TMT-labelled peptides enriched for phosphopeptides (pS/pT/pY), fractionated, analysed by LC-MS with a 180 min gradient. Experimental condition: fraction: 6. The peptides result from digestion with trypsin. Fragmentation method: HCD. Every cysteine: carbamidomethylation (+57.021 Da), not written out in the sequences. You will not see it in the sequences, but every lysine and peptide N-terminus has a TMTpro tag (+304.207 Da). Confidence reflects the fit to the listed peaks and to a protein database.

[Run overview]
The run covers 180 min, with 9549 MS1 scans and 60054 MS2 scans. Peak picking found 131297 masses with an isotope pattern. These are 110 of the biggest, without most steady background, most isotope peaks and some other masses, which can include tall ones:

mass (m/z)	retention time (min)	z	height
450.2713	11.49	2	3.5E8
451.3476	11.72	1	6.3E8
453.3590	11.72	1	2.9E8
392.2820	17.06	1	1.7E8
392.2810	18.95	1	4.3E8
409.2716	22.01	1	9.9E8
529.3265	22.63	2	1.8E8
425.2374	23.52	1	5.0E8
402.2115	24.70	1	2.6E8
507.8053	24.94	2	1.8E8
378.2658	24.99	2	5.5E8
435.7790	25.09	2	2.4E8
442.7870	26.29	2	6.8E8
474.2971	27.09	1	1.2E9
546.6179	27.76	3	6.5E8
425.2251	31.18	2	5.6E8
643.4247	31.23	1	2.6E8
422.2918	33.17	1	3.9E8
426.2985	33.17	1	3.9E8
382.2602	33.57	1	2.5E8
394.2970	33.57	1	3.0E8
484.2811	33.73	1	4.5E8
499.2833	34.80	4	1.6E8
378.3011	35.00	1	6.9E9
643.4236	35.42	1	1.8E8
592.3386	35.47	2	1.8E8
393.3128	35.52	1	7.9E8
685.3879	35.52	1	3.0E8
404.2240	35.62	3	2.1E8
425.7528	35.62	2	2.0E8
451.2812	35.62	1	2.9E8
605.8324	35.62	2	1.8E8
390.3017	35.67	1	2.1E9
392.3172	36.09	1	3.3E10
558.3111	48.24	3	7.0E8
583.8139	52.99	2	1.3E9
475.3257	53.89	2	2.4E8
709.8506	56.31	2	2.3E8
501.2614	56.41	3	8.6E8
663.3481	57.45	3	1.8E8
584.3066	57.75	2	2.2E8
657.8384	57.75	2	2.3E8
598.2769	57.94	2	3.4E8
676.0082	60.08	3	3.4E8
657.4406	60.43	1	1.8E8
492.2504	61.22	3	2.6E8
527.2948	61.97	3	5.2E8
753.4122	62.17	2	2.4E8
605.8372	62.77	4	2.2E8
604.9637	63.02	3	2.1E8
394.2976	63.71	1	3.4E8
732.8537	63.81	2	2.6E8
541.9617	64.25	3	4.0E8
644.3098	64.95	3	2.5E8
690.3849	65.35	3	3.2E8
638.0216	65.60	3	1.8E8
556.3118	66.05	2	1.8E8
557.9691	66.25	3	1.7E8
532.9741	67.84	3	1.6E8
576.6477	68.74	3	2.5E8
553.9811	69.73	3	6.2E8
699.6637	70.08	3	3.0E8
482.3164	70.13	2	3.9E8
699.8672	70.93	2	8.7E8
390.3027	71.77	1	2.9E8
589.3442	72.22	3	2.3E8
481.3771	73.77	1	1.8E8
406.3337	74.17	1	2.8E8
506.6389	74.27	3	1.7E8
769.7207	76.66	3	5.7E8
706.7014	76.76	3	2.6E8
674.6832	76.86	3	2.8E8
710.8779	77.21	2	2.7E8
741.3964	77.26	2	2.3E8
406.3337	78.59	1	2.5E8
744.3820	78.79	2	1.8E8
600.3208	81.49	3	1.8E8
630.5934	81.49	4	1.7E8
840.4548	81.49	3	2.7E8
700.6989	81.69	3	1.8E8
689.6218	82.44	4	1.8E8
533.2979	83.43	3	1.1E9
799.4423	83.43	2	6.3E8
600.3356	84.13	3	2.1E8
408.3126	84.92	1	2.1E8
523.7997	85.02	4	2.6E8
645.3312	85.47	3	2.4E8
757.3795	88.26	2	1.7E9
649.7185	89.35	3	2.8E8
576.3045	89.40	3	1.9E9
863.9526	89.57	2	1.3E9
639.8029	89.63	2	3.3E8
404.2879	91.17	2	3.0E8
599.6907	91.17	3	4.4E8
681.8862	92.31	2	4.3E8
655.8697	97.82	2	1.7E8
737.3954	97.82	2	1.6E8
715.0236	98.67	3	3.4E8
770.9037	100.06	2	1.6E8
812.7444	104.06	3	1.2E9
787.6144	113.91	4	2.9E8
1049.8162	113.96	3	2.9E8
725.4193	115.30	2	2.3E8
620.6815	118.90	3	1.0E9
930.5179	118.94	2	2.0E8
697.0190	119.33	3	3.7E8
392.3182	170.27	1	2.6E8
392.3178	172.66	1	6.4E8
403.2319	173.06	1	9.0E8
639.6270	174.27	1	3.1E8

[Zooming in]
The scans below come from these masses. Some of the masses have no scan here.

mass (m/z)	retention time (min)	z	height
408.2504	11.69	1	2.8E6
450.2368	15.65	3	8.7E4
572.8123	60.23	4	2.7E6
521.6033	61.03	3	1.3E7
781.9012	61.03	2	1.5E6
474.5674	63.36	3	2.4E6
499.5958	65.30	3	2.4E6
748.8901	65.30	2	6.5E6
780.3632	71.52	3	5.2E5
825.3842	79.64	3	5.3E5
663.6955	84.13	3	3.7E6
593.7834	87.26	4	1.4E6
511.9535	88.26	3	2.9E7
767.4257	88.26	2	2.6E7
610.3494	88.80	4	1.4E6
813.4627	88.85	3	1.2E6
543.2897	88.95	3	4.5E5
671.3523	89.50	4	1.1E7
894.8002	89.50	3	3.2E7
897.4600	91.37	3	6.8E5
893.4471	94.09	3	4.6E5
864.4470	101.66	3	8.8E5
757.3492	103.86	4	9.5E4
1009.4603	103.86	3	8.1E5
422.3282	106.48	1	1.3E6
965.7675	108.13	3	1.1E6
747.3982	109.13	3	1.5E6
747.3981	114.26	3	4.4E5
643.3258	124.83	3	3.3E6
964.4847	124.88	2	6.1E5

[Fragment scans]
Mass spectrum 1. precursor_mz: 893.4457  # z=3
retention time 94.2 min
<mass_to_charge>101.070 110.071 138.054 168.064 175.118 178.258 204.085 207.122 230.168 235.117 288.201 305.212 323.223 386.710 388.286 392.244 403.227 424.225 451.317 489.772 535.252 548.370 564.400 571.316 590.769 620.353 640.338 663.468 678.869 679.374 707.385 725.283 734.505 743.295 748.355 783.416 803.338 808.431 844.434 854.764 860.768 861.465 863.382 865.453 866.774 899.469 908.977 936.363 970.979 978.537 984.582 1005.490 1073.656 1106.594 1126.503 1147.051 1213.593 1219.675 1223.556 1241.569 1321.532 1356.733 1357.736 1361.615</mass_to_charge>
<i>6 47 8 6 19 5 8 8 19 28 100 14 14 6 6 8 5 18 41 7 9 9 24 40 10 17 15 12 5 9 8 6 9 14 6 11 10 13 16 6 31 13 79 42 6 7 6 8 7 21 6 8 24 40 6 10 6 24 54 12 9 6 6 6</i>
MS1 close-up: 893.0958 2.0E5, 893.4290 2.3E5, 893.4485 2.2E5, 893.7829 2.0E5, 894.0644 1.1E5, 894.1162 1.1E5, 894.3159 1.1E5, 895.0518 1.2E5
Match: TY[+79.9663]VDPHTYEDPNQAVLK
P(correct): 0.99
Explained peaks:
863.382: b4
110.071: H immonium
451.317: y1
564.400: y2
1073.656: y7
743.295: internal PHTYED
305.212: whole tag
663.468: y3
803.338: b10²⁺
590.769: b7-H2O²⁺
734.505: y4
899.469: y13-H2O²⁺
748.355: b3
101.070: Q immonium

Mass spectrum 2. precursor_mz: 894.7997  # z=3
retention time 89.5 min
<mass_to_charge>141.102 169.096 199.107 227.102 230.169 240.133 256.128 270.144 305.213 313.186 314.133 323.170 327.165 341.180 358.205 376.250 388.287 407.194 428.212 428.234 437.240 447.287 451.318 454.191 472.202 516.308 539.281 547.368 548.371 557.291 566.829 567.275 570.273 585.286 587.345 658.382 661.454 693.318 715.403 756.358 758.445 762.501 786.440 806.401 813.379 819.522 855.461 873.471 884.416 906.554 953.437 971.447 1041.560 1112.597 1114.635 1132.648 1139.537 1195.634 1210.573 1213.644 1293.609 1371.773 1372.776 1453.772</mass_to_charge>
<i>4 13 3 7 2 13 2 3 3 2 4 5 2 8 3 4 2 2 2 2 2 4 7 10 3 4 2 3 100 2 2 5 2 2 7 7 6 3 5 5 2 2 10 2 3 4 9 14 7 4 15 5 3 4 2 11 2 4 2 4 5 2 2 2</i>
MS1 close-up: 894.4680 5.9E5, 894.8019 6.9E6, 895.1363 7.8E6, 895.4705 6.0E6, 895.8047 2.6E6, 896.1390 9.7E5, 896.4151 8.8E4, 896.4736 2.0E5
Match: AAS[+79.9663]AAGASPAATPAAPESGTIPK
P(correct): 0.99
Explained peaks:
548.371: y2
953.437: b8-H2O
873.471: b8-H3PO4
240.133: internal PAA
169.096: internal PA
1132.648: y8
786.440: b7-H3PO4
341.180: internal PAAT
884.416: b7
587.345: b4-H3PO4
658.382: b5-H3PO4
451.318: y1
227.102: internal PE
661.454: y3
756.358: b5
715.403: b6-H3PO4
971.447: b8
1293.609: b12-H2O
516.308: b3-H3PO4
376.250: b1
906.554: y6
314.133: internal PES
1112.597: b11-H3PO4
141.102: internal PA-CO
1213.644: b12-H3PO4
447.287: b2
819.522: y5
1041.560: b10-H3PO4
472.202: internal PESGT
199.107: internal TP
813.379: b6
305.213: whole tag
270.144: internal ATP
256.128: internal ASP
1372.776: y11 M+1
585.286: internal PESGTI
1371.773: y11
566.829: y8²⁺
1210.573: b11
1114.635: y8-H2O
1139.537: b10
762.501: y4
327.165: internal ASPA

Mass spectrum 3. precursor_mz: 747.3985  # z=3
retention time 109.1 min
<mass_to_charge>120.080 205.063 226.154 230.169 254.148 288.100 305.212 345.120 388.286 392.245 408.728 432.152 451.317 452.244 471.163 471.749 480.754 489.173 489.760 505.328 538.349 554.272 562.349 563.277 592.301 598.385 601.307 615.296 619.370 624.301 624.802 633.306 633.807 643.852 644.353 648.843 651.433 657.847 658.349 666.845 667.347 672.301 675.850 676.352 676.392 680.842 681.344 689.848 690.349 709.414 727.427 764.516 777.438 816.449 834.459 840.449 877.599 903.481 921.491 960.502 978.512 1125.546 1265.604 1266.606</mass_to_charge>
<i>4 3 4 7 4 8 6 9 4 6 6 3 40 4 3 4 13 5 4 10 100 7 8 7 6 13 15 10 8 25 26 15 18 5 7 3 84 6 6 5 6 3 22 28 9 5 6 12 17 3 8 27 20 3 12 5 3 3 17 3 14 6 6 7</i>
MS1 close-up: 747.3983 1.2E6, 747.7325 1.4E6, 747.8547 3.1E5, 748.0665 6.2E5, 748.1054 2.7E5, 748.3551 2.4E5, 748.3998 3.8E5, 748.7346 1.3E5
Match: SLGGGTGSGM[+15.9949]GT[+79.9663]LLISK
P(correct): 0.80
Other candidates: SLGGGTGSGM[+15.9949]GT[+79.9663]LLLSK (confidence 0.20)
These differ only by I and L, which have the same mass.
Explained peaks (top candidate):
538.349: y2
651.433: y3
451.317: y1
764.516: y4
777.438: b6
921.491: b8
978.512: b9
834.459: b7
505.328: b2
676.392: b5
562.349: b3
619.370: b4
1266.606: b12-H3PO4 M+1
305.212: whole tag
1265.604: b12-H3PO4
1125.546: b10
392.245: b1
960.502: b9-H2O
903.481: b8-H2O
877.599: y5
205.063: internal GM[+15.9949]
816.449: b7-H2O

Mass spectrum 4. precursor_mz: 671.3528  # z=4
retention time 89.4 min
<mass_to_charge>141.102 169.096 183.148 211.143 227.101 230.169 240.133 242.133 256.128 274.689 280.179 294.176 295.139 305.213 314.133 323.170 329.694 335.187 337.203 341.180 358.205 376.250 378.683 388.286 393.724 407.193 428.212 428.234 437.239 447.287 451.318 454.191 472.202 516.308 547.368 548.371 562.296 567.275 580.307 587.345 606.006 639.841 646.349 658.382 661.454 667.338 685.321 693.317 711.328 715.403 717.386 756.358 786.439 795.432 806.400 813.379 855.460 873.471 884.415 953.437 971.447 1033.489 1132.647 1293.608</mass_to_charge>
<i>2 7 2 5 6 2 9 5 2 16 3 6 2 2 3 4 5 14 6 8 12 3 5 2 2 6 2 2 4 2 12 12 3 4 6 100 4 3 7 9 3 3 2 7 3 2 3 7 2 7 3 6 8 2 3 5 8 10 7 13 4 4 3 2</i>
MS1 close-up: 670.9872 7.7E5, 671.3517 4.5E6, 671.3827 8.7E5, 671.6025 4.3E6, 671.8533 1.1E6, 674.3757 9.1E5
Same neutral mass as scan 2, at another charge and at about the same time. Shared peaks include that scan's b5, b6, b7, b8, y1, y2, y3 and y8.
Match: AAS[+79.9663]AAGASPAATPAAPESGTIPK
P(correct): 0.99
Explained peaks:
548.371: y2
274.689: y2²⁺
953.437: b8-H2O
451.318: y1
873.471: b8-H3PO4
587.345: b4-H3PO4
240.133: internal PAA
786.439: b7-H3PO4
341.180: internal PAAT
715.403: b6-H3PO4
169.096: internal PA
884.415: b7
658.382: b5-H3PO4
227.101: internal PE
756.358: b5
813.379: b6
211.143: internal IP
516.308: b3-H3PO4
971.447: b8
314.133: internal PES
685.321: b4
1132.647: y8
472.202: internal PESGT
661.454: y3
376.250: b1
183.148: internal IP-CO
1293.608: b12-H2O
141.102: internal PA-CO
305.213: whole tag
256.128: internal ASP
447.287: b2

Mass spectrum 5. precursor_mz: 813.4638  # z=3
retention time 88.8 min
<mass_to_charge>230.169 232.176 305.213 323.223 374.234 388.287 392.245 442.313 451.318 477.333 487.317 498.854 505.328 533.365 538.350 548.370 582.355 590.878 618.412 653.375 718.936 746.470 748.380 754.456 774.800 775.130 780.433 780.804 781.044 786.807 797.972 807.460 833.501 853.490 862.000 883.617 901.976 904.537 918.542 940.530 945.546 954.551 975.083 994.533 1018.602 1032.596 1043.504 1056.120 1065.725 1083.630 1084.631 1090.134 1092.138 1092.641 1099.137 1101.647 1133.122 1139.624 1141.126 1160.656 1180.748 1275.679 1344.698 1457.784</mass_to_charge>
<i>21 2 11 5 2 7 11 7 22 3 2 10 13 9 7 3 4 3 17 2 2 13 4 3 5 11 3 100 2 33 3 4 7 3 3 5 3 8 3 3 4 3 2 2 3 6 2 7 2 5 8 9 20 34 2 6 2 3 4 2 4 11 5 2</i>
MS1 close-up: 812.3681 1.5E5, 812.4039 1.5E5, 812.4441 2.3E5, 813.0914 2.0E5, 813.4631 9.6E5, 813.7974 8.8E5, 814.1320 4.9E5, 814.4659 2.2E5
Match: SIIQSAQQDS[+79.9663]IKK
P(correct): 0.99
Explained peaks:
780.804: precursor-H3PO4³⁺
451.318: y1
618.412: b3
505.328: b2
746.470: b4
305.213: whole tag
392.245: b1
1275.679: b9
498.854: y3²⁺
533.365: y4-H3PO4²⁺
904.537: b6
442.313: y2²⁺
833.501: b5
1032.596: b7
883.617: y2
1344.698: b10-H3PO4
945.546: b12-H3PO4²⁺
582.355: y4²⁺
807.460: precursor-H2O³⁺
1180.748: y5-H3PO4
477.333: a2
918.542: y11-H3PO4²⁺
590.878: y5-H3PO4²⁺
901.976: y10-H2O²⁺
797.972: y9-H3PO4²⁺
862.000: y10-H3PO4²⁺
754.456: y8-H3PO4²⁺
1160.656: b8
1457.784: b11-H3PO4
718.936: y7-H3PO4²⁺
975.083: y12-H3PO4²⁺
487.317: b2-H2O
1065.725: y4-H3PO4
994.533: b12²⁺

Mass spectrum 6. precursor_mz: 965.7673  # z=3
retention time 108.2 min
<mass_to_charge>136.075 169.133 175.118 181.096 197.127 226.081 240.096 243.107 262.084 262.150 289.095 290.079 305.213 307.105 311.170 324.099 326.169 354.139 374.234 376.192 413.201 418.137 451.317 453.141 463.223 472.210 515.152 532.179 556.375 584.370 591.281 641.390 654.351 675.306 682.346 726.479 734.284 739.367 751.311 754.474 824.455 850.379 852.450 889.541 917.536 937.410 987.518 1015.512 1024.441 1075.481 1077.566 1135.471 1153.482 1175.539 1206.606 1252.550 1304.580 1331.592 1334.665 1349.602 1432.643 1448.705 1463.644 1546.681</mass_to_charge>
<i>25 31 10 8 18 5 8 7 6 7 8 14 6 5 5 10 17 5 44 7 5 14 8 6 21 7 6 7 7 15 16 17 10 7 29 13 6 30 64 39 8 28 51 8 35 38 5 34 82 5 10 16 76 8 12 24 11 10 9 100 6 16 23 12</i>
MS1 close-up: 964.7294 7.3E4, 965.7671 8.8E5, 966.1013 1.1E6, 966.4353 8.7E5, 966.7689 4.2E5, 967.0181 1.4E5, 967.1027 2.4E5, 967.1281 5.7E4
Match: S[+79.9663]PLGLYCEQNPVESSVCQSNSR
P(correct): 0.99
Explained peaks:
1349.602: y12
1024.441: y9
1153.482: y10
751.311: y6
852.450: b5
754.474: b5-H3PO4
937.410: y8
917.536: b6-H3PO4
1015.512: b6
169.133: internal PV-CO
739.367: b4
682.346: b3
850.379: y7
136.075: Y immonium
1252.550: y11
1463.644: y13
463.223: y4
197.127: internal PV
326.169: internal PVE
641.390: b4-H3PO4
591.281: y5
1448.705: b10-H3PO4
1135.471: y10-H2O
584.370: b3-H3PO4
418.137: internal CEQ
290.079: internal CE
1206.606: b8-H3PO4
1546.681: b10
1304.580: b8
654.351: a3
1077.566: b7-H3PO4
175.118: y1
1331.592: y12-H2O
324.099: internal YC
1334.665: b9-H3PO4
824.455: a5
1175.539: b7
289.095: internal CQ
532.179: internal CEQN
675.306: y12²⁺
376.192: y3
243.107: internal QN
262.150: y2
472.210: b1
453.141: internal YCE
734.284: y6-NH3
262.084: internal CE-CO
1432.643: b9
305.213: whole tag
987.518: a6
311.170: internal NPV
413.201: internal PVES

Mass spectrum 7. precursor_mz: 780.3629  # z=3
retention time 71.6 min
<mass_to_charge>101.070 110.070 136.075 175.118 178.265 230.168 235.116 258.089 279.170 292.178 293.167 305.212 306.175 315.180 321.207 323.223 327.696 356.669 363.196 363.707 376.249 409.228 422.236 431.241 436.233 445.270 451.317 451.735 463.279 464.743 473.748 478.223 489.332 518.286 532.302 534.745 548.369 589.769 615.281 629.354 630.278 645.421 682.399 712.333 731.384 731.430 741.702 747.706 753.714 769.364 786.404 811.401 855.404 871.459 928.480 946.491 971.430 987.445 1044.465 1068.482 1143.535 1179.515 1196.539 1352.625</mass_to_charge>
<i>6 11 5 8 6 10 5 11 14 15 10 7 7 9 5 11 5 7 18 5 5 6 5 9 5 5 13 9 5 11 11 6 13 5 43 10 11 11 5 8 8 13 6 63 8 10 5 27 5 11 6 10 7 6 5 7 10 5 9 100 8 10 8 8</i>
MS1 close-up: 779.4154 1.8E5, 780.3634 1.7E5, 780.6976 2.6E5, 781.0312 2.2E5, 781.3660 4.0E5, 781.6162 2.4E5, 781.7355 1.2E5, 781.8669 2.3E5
Match: GTS[+79.9663]PPYGVQPCVPHDSTR
P(correct): 0.98
Explained peaks:
1068.482: y9
712.333: y6
532.302: b3-H3PO4
747.706: precursor-H3PO4³⁺
363.196: y3
258.089: internal PC
110.070: H immonium
589.769: y10-H2O²⁺
1179.515: y10-NH3
534.745: y9²⁺
811.401: y7
971.430: y8
1044.465: b7
175.118: y1
1196.539: y10
629.354: b4-H3PO4
1352.625: y12
1143.535: b8
630.278: b3
946.491: b7-H3PO4
855.404: y15²⁺
356.669: y6²⁺
305.212: whole tag
101.070: Q immonium
478.223: y4
445.270: b2-H2O
136.075: Y immonium
987.445: b6
615.281: y5
235.116: internal PH
463.279: b2

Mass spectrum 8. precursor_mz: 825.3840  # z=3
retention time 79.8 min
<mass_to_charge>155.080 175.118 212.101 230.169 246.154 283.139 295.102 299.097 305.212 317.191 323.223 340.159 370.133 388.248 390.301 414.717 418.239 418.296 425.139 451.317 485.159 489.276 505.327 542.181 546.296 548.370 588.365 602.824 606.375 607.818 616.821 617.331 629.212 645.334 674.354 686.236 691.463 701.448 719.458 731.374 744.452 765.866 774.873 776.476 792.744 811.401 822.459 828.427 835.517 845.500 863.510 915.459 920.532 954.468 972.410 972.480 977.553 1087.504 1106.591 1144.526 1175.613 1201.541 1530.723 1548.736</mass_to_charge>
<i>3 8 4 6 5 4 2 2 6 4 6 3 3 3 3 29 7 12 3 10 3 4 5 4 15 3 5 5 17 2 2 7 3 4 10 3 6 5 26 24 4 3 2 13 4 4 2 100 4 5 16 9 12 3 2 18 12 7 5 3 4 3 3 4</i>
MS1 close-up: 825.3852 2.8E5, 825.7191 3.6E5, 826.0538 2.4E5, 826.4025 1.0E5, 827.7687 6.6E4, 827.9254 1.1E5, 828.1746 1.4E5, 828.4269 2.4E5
Match: LSTLGSGGES[+79.9663]GGDGSPGGAGATAAR
P(correct): 0.99
Explained peaks:
828.427: y10
414.717: y10²⁺
719.458: b4
731.374: y9
972.480: y12
606.375: b3
863.510: b6
546.296: y6
776.476: b5
977.553: b8
418.296: b1
920.532: b7
674.354: y8
915.459: y11
175.118: y1
418.239: y4
617.331: y7
1087.504: y13
305.212: whole tag
691.463: a4
588.365: b3-H2O
701.448: b4-H2O
1106.591: b9
505.327: b2
845.500: b6-H2O
246.154: y2
212.101: internal PGG
1548.736: b15-H3PO4
811.401: y10-NH3
283.139: internal PGGA
317.191: y3
1175.613: b10-H3PO4
489.276: y5
835.517: a6
390.301: a1
1144.526: y14
954.468: y12-H2O
155.080: internal PG
1201.541: y15
340.159: internal PGGAG

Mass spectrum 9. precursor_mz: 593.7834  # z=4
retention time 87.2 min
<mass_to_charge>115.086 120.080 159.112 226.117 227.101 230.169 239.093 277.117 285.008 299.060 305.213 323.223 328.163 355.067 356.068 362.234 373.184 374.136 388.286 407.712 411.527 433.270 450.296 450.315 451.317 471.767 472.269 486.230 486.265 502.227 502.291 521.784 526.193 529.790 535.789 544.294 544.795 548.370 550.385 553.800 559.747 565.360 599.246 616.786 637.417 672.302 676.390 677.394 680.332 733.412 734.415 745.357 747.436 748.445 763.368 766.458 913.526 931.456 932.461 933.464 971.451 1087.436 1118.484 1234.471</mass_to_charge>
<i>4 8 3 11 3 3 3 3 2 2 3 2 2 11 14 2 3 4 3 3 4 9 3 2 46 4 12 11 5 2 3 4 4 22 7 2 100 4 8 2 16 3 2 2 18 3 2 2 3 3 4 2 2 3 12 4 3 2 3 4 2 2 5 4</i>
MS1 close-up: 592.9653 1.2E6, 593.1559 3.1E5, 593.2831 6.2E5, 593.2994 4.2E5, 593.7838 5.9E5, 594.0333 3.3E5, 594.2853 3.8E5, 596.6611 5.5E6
Match: GACST[+79.9663]PEM[+15.9949]PQFESVK
P(correct): 0.95
Explained peaks:
451.317: y1
637.417: y3
763.368: b5-H3PO4
433.270: b2
120.080: F immonium
550.385: y2
766.458: y4
1234.471: b8
374.136: internal PEM[+15.9949]
373.184: internal PQF
748.445: y4-H2O
305.213: whole tag
913.526: y5
680.332: b4
502.227: internal PQFE
362.234: b1
1087.436: b7
599.246: internal PEM[+15.9949]PQ

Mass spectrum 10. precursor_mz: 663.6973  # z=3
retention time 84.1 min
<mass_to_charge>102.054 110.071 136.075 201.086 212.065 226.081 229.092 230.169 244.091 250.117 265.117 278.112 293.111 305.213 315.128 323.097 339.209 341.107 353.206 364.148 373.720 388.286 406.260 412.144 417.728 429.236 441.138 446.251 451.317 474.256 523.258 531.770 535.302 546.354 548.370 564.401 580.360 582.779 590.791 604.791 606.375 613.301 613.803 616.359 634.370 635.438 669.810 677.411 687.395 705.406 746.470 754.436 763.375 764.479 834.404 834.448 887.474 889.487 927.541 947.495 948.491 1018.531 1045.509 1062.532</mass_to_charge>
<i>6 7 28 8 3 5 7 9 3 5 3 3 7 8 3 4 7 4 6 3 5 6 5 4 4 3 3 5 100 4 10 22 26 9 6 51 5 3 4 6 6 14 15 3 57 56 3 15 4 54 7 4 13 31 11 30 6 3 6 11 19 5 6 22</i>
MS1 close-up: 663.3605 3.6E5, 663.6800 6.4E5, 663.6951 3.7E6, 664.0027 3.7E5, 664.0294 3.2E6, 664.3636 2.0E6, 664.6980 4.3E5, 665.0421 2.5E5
Match: TEVAENNYEALK
P(correct): 0.99
Explained peaks:
451.317: y1
634.370: b3
635.438: y3
705.406: b4
564.401: y2
764.479: y4
834.448: b5
136.075: Y immonium
535.302: b2
1062.532: b7
948.491: b6
677.411: a4
305.213: whole tag
201.086: internal AE
293.111: internal YE
746.470: y4-H2O
229.092: internal NN
102.054: E immonium
1045.509: b7-NH3
606.375: a3
927.541: y5
250.117: internal NY-CO
406.260: b1
226.081: internal EN-H2O
687.395: b4-H2O
244.091: internal EN
278.112: internal NY
364.148: internal YEA
616.359: b3-H2O
315.128: internal AEN
265.117: internal YE-CO

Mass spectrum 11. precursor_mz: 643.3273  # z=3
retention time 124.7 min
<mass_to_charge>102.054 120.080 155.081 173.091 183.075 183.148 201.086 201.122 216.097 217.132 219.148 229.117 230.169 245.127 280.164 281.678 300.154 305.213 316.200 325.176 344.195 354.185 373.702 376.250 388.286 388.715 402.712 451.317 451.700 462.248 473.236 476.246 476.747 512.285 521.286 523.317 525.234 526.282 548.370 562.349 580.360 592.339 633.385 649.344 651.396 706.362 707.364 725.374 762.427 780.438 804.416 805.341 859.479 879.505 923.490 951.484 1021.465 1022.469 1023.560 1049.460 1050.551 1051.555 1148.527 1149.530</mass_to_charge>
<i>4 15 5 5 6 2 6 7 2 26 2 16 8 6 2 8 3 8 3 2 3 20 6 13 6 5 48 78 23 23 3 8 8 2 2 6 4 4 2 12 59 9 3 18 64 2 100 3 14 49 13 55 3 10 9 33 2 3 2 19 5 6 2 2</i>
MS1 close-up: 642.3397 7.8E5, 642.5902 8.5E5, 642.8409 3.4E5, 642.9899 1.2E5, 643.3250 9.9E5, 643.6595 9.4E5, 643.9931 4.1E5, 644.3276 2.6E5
Match: AFS[+79.9663]DPFVEAEK
P(correct): 0.99
Explained peaks:
707.364: b4-H3PO4
451.317: y1
651.396: y3
580.360: y2
805.341: b4
780.438: y4
951.484: b6-H3PO4
217.132: internal PF-CO
1049.460: b6
229.117: internal VE
120.080: F immonium
762.427: y4-H2O
376.250: b1
804.416: b5-H3PO4
562.349: y2-H2O
879.505: y5
592.339: b3-H3PO4
281.678: y2-H2O²⁺
305.213: whole tag
201.122: internal VE-CO
245.127: internal PF
523.317: b2
201.086: internal EA
183.075: internal EA-H2O
1051.555: b7-H3PO4 M+1
1050.551: b7-H3PO4
173.091: internal EA-CO
102.054: E immonium
633.385: y3-H2O
300.154: internal VEA
473.236: internal PFVE
344.195: internal PFV
1022.469: a6 M+1
1021.465: a6
1149.530: b7 M+1
1148.527: b7

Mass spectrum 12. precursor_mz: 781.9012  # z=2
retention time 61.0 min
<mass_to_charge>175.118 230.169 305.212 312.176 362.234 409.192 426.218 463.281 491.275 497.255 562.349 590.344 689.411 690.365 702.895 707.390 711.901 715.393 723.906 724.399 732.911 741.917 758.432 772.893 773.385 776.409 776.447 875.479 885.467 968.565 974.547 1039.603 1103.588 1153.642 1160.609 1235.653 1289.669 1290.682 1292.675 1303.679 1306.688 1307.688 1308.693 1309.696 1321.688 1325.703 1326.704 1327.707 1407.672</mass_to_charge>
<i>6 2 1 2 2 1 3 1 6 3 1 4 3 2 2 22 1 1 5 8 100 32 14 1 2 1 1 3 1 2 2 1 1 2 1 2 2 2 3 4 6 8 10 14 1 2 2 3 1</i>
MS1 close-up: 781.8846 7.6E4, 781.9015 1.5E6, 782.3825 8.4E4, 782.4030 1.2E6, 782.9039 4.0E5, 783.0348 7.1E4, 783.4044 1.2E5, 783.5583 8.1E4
Match: GEVVS[+79.9663]PLANHR
P(correct): 0.99
Explained peaks:
732.911: precursor-H3PO4²⁺
707.390: y6
758.432: b5-H3PO4
491.275: b2
175.118: y1
590.344: b3
497.255: y4
426.218: y3
689.411: b4
875.479: y8-H3PO4
974.547: y9-H3PO4
690.365: y6-NH3
312.176: y2
362.234: b1
1153.642: b9-H3PO4
968.565: b7-H3PO4
773.385: precursor-NH3²⁺
776.409: y7-H3PO4
772.893: precursor-H2O²⁺
409.192: y3-NH3
1039.603: b8-H3PO4
1103.588: y10-H3PO4
305.212: whole tag
562.349: a3
463.281: a2

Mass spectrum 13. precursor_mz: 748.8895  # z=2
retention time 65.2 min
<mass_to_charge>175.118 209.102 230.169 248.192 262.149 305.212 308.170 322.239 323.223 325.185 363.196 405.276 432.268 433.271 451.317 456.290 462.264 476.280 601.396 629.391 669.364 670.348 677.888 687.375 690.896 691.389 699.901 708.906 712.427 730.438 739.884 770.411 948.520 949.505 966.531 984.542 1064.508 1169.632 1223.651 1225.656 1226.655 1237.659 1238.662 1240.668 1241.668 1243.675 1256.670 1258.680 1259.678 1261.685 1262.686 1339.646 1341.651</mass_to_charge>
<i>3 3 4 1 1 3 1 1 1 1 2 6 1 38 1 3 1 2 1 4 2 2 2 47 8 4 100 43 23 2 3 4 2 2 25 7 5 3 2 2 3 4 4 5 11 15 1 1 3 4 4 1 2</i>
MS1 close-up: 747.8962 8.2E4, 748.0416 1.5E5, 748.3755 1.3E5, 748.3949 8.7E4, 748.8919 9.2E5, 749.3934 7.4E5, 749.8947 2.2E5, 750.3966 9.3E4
Match: QPVT[+79.9663]PNLTSR
P(correct): 0.99
Explained peaks:
699.901: precursor-H3PO4²⁺
687.375: y6
433.271: b1
966.531: y9-H3PO4
712.427: b4-H3PO4
405.276: a1
1064.508: y9
770.411: y7-H3PO4
629.391: b3
739.884: precursor-H2O²⁺
305.212: whole tag
175.118: y1
669.364: y6-H2O
670.348: y6-NH3
476.280: y4
363.196: y3
601.396: a3
262.149: y2
325.185: internal PNL

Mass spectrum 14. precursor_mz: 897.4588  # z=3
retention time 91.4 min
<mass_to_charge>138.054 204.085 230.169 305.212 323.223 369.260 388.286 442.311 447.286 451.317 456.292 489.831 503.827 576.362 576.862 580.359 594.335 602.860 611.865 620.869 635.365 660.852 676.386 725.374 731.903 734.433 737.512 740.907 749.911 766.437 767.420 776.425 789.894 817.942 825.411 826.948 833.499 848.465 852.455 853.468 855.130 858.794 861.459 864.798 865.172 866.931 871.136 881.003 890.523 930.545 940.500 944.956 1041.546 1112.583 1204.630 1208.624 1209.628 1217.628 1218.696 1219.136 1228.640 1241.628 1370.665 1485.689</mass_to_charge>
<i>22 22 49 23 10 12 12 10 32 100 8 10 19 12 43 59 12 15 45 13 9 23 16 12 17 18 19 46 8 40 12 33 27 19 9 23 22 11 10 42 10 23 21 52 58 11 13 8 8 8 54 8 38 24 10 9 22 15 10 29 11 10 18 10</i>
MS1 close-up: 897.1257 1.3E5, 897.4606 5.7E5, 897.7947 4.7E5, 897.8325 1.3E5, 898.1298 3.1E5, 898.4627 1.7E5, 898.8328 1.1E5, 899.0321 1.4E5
Match: KSS[+79.9663]LTDEEATSSWEK
P(correct): 0.80
Other candidates: KS[+79.9663]SLTDEEATSSWEK (confidence 0.15)
The peaks do not settle the modification site.
Explained peaks (top candidate):
451.317: y1
580.359: y2
940.500: y5
864.798: precursor-H3PO4³⁺
740.907: b8-H3PO4²⁺
611.865: b6-H3PO4²⁺
853.468: y4
766.437: y3
1041.546: y6
776.425: b9-H3PO4²⁺
447.286: b3-H3PO4²⁺
789.894: b8²⁺
1112.583: y7
826.948: b10-H3PO4²⁺
660.852: b6²⁺
305.212: whole tag
503.827: b4-H3PO4²⁺
737.512: b1
1370.665: y9
676.386: b7-H3PO4²⁺
369.260: b1²⁺
594.335: b5-H2O²⁺
725.374: b7²⁺
866.931: b10-H2O²⁺
1485.689: y10
1241.628: y8
825.411: b9²⁺

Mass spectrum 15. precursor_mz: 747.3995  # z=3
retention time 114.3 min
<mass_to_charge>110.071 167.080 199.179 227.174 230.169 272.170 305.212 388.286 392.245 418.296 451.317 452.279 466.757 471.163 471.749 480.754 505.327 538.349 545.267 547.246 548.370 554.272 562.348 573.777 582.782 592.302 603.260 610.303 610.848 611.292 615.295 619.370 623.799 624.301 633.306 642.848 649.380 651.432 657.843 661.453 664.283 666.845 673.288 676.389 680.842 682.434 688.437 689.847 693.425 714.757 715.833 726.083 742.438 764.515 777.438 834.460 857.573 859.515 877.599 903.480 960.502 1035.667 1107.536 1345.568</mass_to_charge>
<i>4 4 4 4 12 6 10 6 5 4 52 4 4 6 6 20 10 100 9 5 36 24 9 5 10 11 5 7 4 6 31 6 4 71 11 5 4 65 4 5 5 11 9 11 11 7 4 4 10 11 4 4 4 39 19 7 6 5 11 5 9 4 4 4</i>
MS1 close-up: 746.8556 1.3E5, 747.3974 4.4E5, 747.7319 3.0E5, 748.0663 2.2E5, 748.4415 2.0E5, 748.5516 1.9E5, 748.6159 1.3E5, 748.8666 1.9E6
Match: SLGGGTGS[+79.9663]GM[+15.9949]GTLLISK
P(correct): 0.80
Other candidates: SLGGGTGS[+79.9663]GM[+15.9949]GTLLLSK (confidence 0.20)
These differ only by I and L, which have the same mass.
Explained peaks (top candidate):
538.349: y2
651.432: y3
451.317: y1
764.515: y4
777.438: b6
877.599: y5
676.389: b5
305.212: whole tag
505.327: b2
562.348: b3
960.502: b9-H3PO4
834.460: b7
619.370: b4
392.245: b1
903.480: b8-H3PO4
199.179: internal LL-CO
1107.536: b10-H3PO4
1035.667: y7
227.174: internal LL
1345.568: b12-H2O

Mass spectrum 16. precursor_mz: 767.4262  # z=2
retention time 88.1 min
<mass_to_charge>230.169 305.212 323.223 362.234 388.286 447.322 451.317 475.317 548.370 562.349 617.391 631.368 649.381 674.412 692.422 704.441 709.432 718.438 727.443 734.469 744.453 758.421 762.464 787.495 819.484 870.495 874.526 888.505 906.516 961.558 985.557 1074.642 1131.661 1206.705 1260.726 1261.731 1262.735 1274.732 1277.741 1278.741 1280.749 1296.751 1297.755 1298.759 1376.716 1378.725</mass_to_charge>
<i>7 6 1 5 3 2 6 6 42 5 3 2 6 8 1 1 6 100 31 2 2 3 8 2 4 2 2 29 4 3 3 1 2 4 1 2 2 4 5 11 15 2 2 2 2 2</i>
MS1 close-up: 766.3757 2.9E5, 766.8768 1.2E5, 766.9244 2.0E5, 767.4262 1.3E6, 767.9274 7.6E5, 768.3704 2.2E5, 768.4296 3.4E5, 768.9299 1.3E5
Match: GLSSLGS[+79.9663]PK
P(correct): 0.99
Explained peaks:
718.438: precursor-H3PO4²⁺
548.370: y2
888.505: b7-H3PO4
762.464: b5
674.412: y4-H3PO4
451.317: y1
649.381: b4
475.317: b2
305.212: whole tag
362.234: b1
562.349: b3
819.484: b6
758.421: precursor-H2O²⁺
961.558: y7-H3PO4
617.391: y3-H3PO4
985.557: b8-H3PO4
874.526: y6-H3PO4
734.469: a5
744.453: b5-H2O
447.322: a2
631.368: b4-H2O
787.495: y5-H3PO4
1074.642: y8-H3PO4

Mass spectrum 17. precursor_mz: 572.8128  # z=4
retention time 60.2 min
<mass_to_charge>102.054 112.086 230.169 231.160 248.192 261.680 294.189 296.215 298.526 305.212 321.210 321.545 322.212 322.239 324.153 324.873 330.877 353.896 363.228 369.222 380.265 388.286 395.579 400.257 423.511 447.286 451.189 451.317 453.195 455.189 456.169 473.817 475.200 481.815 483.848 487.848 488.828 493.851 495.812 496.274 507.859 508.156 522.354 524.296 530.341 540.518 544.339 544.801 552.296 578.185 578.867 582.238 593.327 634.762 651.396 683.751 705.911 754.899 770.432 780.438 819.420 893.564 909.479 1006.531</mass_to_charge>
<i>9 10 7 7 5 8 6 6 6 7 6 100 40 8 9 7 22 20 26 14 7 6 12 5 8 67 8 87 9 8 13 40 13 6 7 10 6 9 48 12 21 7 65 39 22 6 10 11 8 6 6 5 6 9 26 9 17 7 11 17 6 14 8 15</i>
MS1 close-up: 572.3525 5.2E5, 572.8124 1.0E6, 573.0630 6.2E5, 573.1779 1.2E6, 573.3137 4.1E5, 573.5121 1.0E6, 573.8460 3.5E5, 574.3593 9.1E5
Match: SKS[+79.9663]PPPPEEEAK
P(correct): 0.70
Other candidates: S[+79.9663]KSPPPPEEEAK (confidence 0.25)
The peaks do not settle the modification site.
Explained peaks (top candidate):
451.317: y1
447.286: b3-H3PO4²⁺
522.354: y2
495.812: b4-H3PO4²⁺
651.396: y3
705.911: b8-H3PO4²⁺
780.438: y4
1006.531: y6
893.564: b3-H3PO4
496.274: b3²⁺
544.801: b4²⁺
770.432: b9-H3PO4²⁺
544.339: b5-H3PO4²⁺
453.195: internal PPEE
324.153: internal PPE
102.054: E immonium
552.296: y7²⁺
909.479: y5
261.680: y2²⁺
305.212: whole tag
754.899: b8²⁺
593.327: b5²⁺
819.420: b9²⁺
582.238: internal PPEEE

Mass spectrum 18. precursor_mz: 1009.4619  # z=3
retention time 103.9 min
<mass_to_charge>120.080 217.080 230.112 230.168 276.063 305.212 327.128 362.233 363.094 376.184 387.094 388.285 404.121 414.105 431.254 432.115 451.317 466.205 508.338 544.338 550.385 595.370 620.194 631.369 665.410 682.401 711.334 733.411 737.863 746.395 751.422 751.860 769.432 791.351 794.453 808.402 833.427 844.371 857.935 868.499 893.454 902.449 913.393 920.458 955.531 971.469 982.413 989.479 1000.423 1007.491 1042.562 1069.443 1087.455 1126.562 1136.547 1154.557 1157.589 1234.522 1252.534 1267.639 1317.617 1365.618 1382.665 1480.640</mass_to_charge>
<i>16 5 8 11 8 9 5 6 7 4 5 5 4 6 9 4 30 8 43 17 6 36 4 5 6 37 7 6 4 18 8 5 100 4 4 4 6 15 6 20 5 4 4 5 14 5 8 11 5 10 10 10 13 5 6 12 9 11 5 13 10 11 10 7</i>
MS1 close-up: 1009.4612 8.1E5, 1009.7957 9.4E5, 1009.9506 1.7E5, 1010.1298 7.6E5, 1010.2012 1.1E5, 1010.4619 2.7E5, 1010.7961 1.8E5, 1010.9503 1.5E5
Match: GS[+79.9663]LSDSSSFLDTQCDSSVSSSGK
P(correct): 0.98
Explained peaks:
769.432: y5
508.338: y2
682.401: y4
595.370: y3
451.317: y1
868.499: y6
746.395: b5-H3PO4
544.338: b3-H3PO4
120.080: F immonium
844.371: b5
955.531: y7
1087.455: b8-H2O
1267.639: b10-H3PO4
1154.557: b9-H3PO4
1234.522: b9-H2O
1365.618: b10
1382.665: b11-H3PO4
1042.562: y8
1317.617: y10
1007.491: b8-H3PO4
431.254: b2-H3PO4
305.212: whole tag
1157.589: y9
230.112: internal TQ
751.422: y5-H2O
276.063: internal CD
363.094: internal CDS
1480.640: b11
711.334: b4-H2O
833.427: b6-H3PO4
362.233: b1
920.458: b7-H3PO4
217.080: internal DT
1000.423: b7-H2O
1252.534: b9
631.369: b4-H3PO4
913.393: b6-H2O
404.121: internal QCD
376.184: internal FLD

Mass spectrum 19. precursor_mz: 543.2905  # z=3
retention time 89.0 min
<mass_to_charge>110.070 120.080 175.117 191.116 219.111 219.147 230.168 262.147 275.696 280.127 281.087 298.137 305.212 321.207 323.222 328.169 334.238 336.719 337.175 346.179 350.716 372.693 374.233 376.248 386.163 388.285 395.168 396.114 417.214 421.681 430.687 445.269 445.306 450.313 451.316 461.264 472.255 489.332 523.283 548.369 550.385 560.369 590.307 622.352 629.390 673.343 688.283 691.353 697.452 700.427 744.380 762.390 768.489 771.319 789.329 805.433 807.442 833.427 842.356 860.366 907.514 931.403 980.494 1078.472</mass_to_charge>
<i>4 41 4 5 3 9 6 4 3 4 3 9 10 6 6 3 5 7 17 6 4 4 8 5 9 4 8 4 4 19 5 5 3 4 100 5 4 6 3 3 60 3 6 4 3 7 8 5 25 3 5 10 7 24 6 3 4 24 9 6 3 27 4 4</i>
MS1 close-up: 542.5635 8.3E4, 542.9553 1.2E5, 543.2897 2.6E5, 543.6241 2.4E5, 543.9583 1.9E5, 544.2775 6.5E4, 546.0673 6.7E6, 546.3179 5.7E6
Match: S[+79.9663]SETAAFVK
P(correct): 0.75
Other candidates: SS[+79.9663]ETAAFVK (confidence 0.20)
The peaks do not settle the modification site.
Explained peaks (top candidate):
451.316: y1
550.385: y2
120.080: F immonium
931.403: b6
697.452: y3
833.427: b6-H3PO4
771.319: b4-H2O
305.212: whole tag
762.390: b5-H3PO4
842.356: b5-H2O
688.283: b3
768.489: y4
789.329: b4
860.366: b5
590.307: b3-H3PO4
461.264: b2-H3PO4
191.116: internal AF-CO
691.353: b4-H3PO4
1078.472: b7
980.494: b7-H3PO4
219.111: internal AF
275.696: y2²⁺

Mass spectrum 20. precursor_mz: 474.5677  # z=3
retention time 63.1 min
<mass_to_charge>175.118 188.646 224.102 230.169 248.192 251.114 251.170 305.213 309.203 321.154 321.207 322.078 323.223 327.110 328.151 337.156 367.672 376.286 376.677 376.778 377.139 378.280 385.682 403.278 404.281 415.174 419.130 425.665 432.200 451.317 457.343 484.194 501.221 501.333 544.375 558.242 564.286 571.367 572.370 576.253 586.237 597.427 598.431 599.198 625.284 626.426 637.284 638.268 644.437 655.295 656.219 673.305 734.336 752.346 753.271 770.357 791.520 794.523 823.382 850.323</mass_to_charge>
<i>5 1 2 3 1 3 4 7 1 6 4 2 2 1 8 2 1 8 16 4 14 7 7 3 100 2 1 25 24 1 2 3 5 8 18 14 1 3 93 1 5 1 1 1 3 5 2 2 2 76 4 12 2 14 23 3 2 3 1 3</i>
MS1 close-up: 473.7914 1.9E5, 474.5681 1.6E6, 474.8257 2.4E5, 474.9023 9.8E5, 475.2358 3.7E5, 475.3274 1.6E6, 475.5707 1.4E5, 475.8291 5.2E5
Match: VPAPPGS[+79.9663]PCR
P(correct): 0.99
Explained peaks:
404.281: b1
572.370: b3
655.295: y6-H3PO4
425.665: y7²⁺
432.200: y3
753.271: y6
544.375: a3
376.677: y7-H3PO4²⁺
558.242: y5-H3PO4
377.139: y6²⁺
752.346: y7-H3PO4
376.286: a1
328.151: y6-H3PO4²⁺
501.333: b2
305.213: whole tag
501.221: y4-H3PO4
175.118: y1
656.219: y5
850.323: y7
251.114: y4-H3PO4²⁺
322.078: internal PGS[+79.9663]
415.174: y3-NH3
419.130: internal PPGS[+79.9663]
823.382: y8-H3PO4
599.198: y4

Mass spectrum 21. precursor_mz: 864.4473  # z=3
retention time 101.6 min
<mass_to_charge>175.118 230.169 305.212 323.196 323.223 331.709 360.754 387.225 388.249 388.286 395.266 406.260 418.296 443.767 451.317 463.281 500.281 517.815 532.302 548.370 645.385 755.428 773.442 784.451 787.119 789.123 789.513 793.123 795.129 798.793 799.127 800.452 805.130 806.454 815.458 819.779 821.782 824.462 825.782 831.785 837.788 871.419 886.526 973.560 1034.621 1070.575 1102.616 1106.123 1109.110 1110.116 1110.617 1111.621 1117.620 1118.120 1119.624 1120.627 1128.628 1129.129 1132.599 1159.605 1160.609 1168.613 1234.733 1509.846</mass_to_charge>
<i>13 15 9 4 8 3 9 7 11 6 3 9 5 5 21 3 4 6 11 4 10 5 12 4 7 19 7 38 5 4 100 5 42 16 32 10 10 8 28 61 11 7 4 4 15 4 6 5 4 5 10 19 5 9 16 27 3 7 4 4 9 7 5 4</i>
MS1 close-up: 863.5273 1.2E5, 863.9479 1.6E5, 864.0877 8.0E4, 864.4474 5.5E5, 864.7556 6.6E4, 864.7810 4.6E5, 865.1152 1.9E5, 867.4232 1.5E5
Match: TGS[+79.9663]LQLSSTSIGTSS[+79.9663]LKR
P(correct): 0.85
Explained peaks:
831.785: precursor-H3PO4³⁺
1034.621: y7-H3PO4
175.118: y1
773.442: b5-H3PO4
532.302: b3-H3PO4
645.385: b4-H3PO4
305.212: whole tag
406.260: b1
360.754: y3²⁺
871.419: b5
517.815: y7-H3PO4²⁺
1234.733: y9-H3PO4
755.428: y12-H3PO4²⁺
1509.846: y12-H3PO4
886.526: b6-H3PO4
1132.599: y7
973.560: b7-H3PO4
395.266: y4-H3PO4²⁺
463.281: b2

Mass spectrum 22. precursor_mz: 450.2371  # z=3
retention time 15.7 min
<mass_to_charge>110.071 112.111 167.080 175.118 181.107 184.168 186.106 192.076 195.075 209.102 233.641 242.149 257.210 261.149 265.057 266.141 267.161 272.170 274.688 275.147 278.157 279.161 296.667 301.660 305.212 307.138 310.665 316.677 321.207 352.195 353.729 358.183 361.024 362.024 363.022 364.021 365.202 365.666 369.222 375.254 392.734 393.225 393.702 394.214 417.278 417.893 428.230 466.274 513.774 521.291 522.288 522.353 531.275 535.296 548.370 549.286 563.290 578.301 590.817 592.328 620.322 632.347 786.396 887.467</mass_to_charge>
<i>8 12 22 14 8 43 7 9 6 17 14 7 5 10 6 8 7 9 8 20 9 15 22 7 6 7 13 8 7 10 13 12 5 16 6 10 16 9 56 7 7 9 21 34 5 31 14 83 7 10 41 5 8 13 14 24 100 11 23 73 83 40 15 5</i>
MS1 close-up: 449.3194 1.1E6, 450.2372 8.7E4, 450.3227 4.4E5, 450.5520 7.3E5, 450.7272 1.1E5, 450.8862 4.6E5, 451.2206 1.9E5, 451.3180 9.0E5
Match: AT[+79.9663]SPAAPPPR
P(correct): 0.25
Other candidates: ASDSDLSPPR (confidence 0.10); ASRS[+79.9663]PPPPR (confidence 0.05)
Different peptides fit this precursor.
Explained peaks (top candidate):
466.274: y4
369.222: y3
175.118: y1
233.641: y4²⁺
352.195: y3-NH3
272.170: y2
305.212: whole tag

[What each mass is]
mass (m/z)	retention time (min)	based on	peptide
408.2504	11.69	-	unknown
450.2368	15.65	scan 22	AT[+79.9663]SPAAPPPR (only a guess)
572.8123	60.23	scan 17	SKS[+79.9663]PPPPEEEAK (site uncertain)
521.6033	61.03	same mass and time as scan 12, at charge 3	GEVVS[+79.9663]PLANHR
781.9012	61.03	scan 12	GEVVS[+79.9663]PLANHR
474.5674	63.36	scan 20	VPAPPGS[+79.9663]PCR
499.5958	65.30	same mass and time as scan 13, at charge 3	QPVT[+79.9663]PNLTSR
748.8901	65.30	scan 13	QPVT[+79.9663]PNLTSR
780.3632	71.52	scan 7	GTS[+79.9663]PPYGVQPCVPHDSTR
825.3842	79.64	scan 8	LSTLGSGGES[+79.9663]GGDGSPGGAGATAAR
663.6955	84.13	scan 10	TEVAENNYEALK
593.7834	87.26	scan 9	GACST[+79.9663]PEM[+15.9949]PQFESVK
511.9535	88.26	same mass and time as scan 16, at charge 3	GLSSLGS[+79.9663]PK
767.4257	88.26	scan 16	GLSSLGS[+79.9663]PK
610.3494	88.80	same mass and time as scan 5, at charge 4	SIIQSAQQDS[+79.9663]IKK
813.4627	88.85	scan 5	SIIQSAQQDS[+79.9663]IKK
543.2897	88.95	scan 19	S[+79.9663]SETAAFVK (site uncertain)
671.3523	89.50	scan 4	AAS[+79.9663]AAGASPAATPAAPESGTIPK
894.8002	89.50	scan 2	AAS[+79.9663]AAGASPAATPAAPESGTIPK
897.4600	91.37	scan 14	KSS[+79.9663]LTDEEATSSWEK (site uncertain)
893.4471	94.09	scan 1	TY[+79.9663]VDPHTYEDPNQAVLK
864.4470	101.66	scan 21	TGS[+79.9663]LQLSSTSIGTSS[+79.9663]LKR
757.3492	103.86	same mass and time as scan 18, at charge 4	GS[+79.9663]LSDSSSFLDTQCDSSVSSSGK
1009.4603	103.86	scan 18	GS[+79.9663]LSDSSSFLDTQCDSSVSSSGK
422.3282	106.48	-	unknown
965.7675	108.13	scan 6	S[+79.9663]PLGLYCEQNPVESSVCQSNSR
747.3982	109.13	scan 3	SLGGGTGSGM[+15.9949]GT[+79.9663]LLISK (I or L uncertain)
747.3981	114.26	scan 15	SLGGGTGS[+79.9663]GM[+15.9949]GTLLISK (I or L uncertain)
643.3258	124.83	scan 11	AFS[+79.9663]DPFVEAEK
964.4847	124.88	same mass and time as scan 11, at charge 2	AFS[+79.9663]DPFVEAEK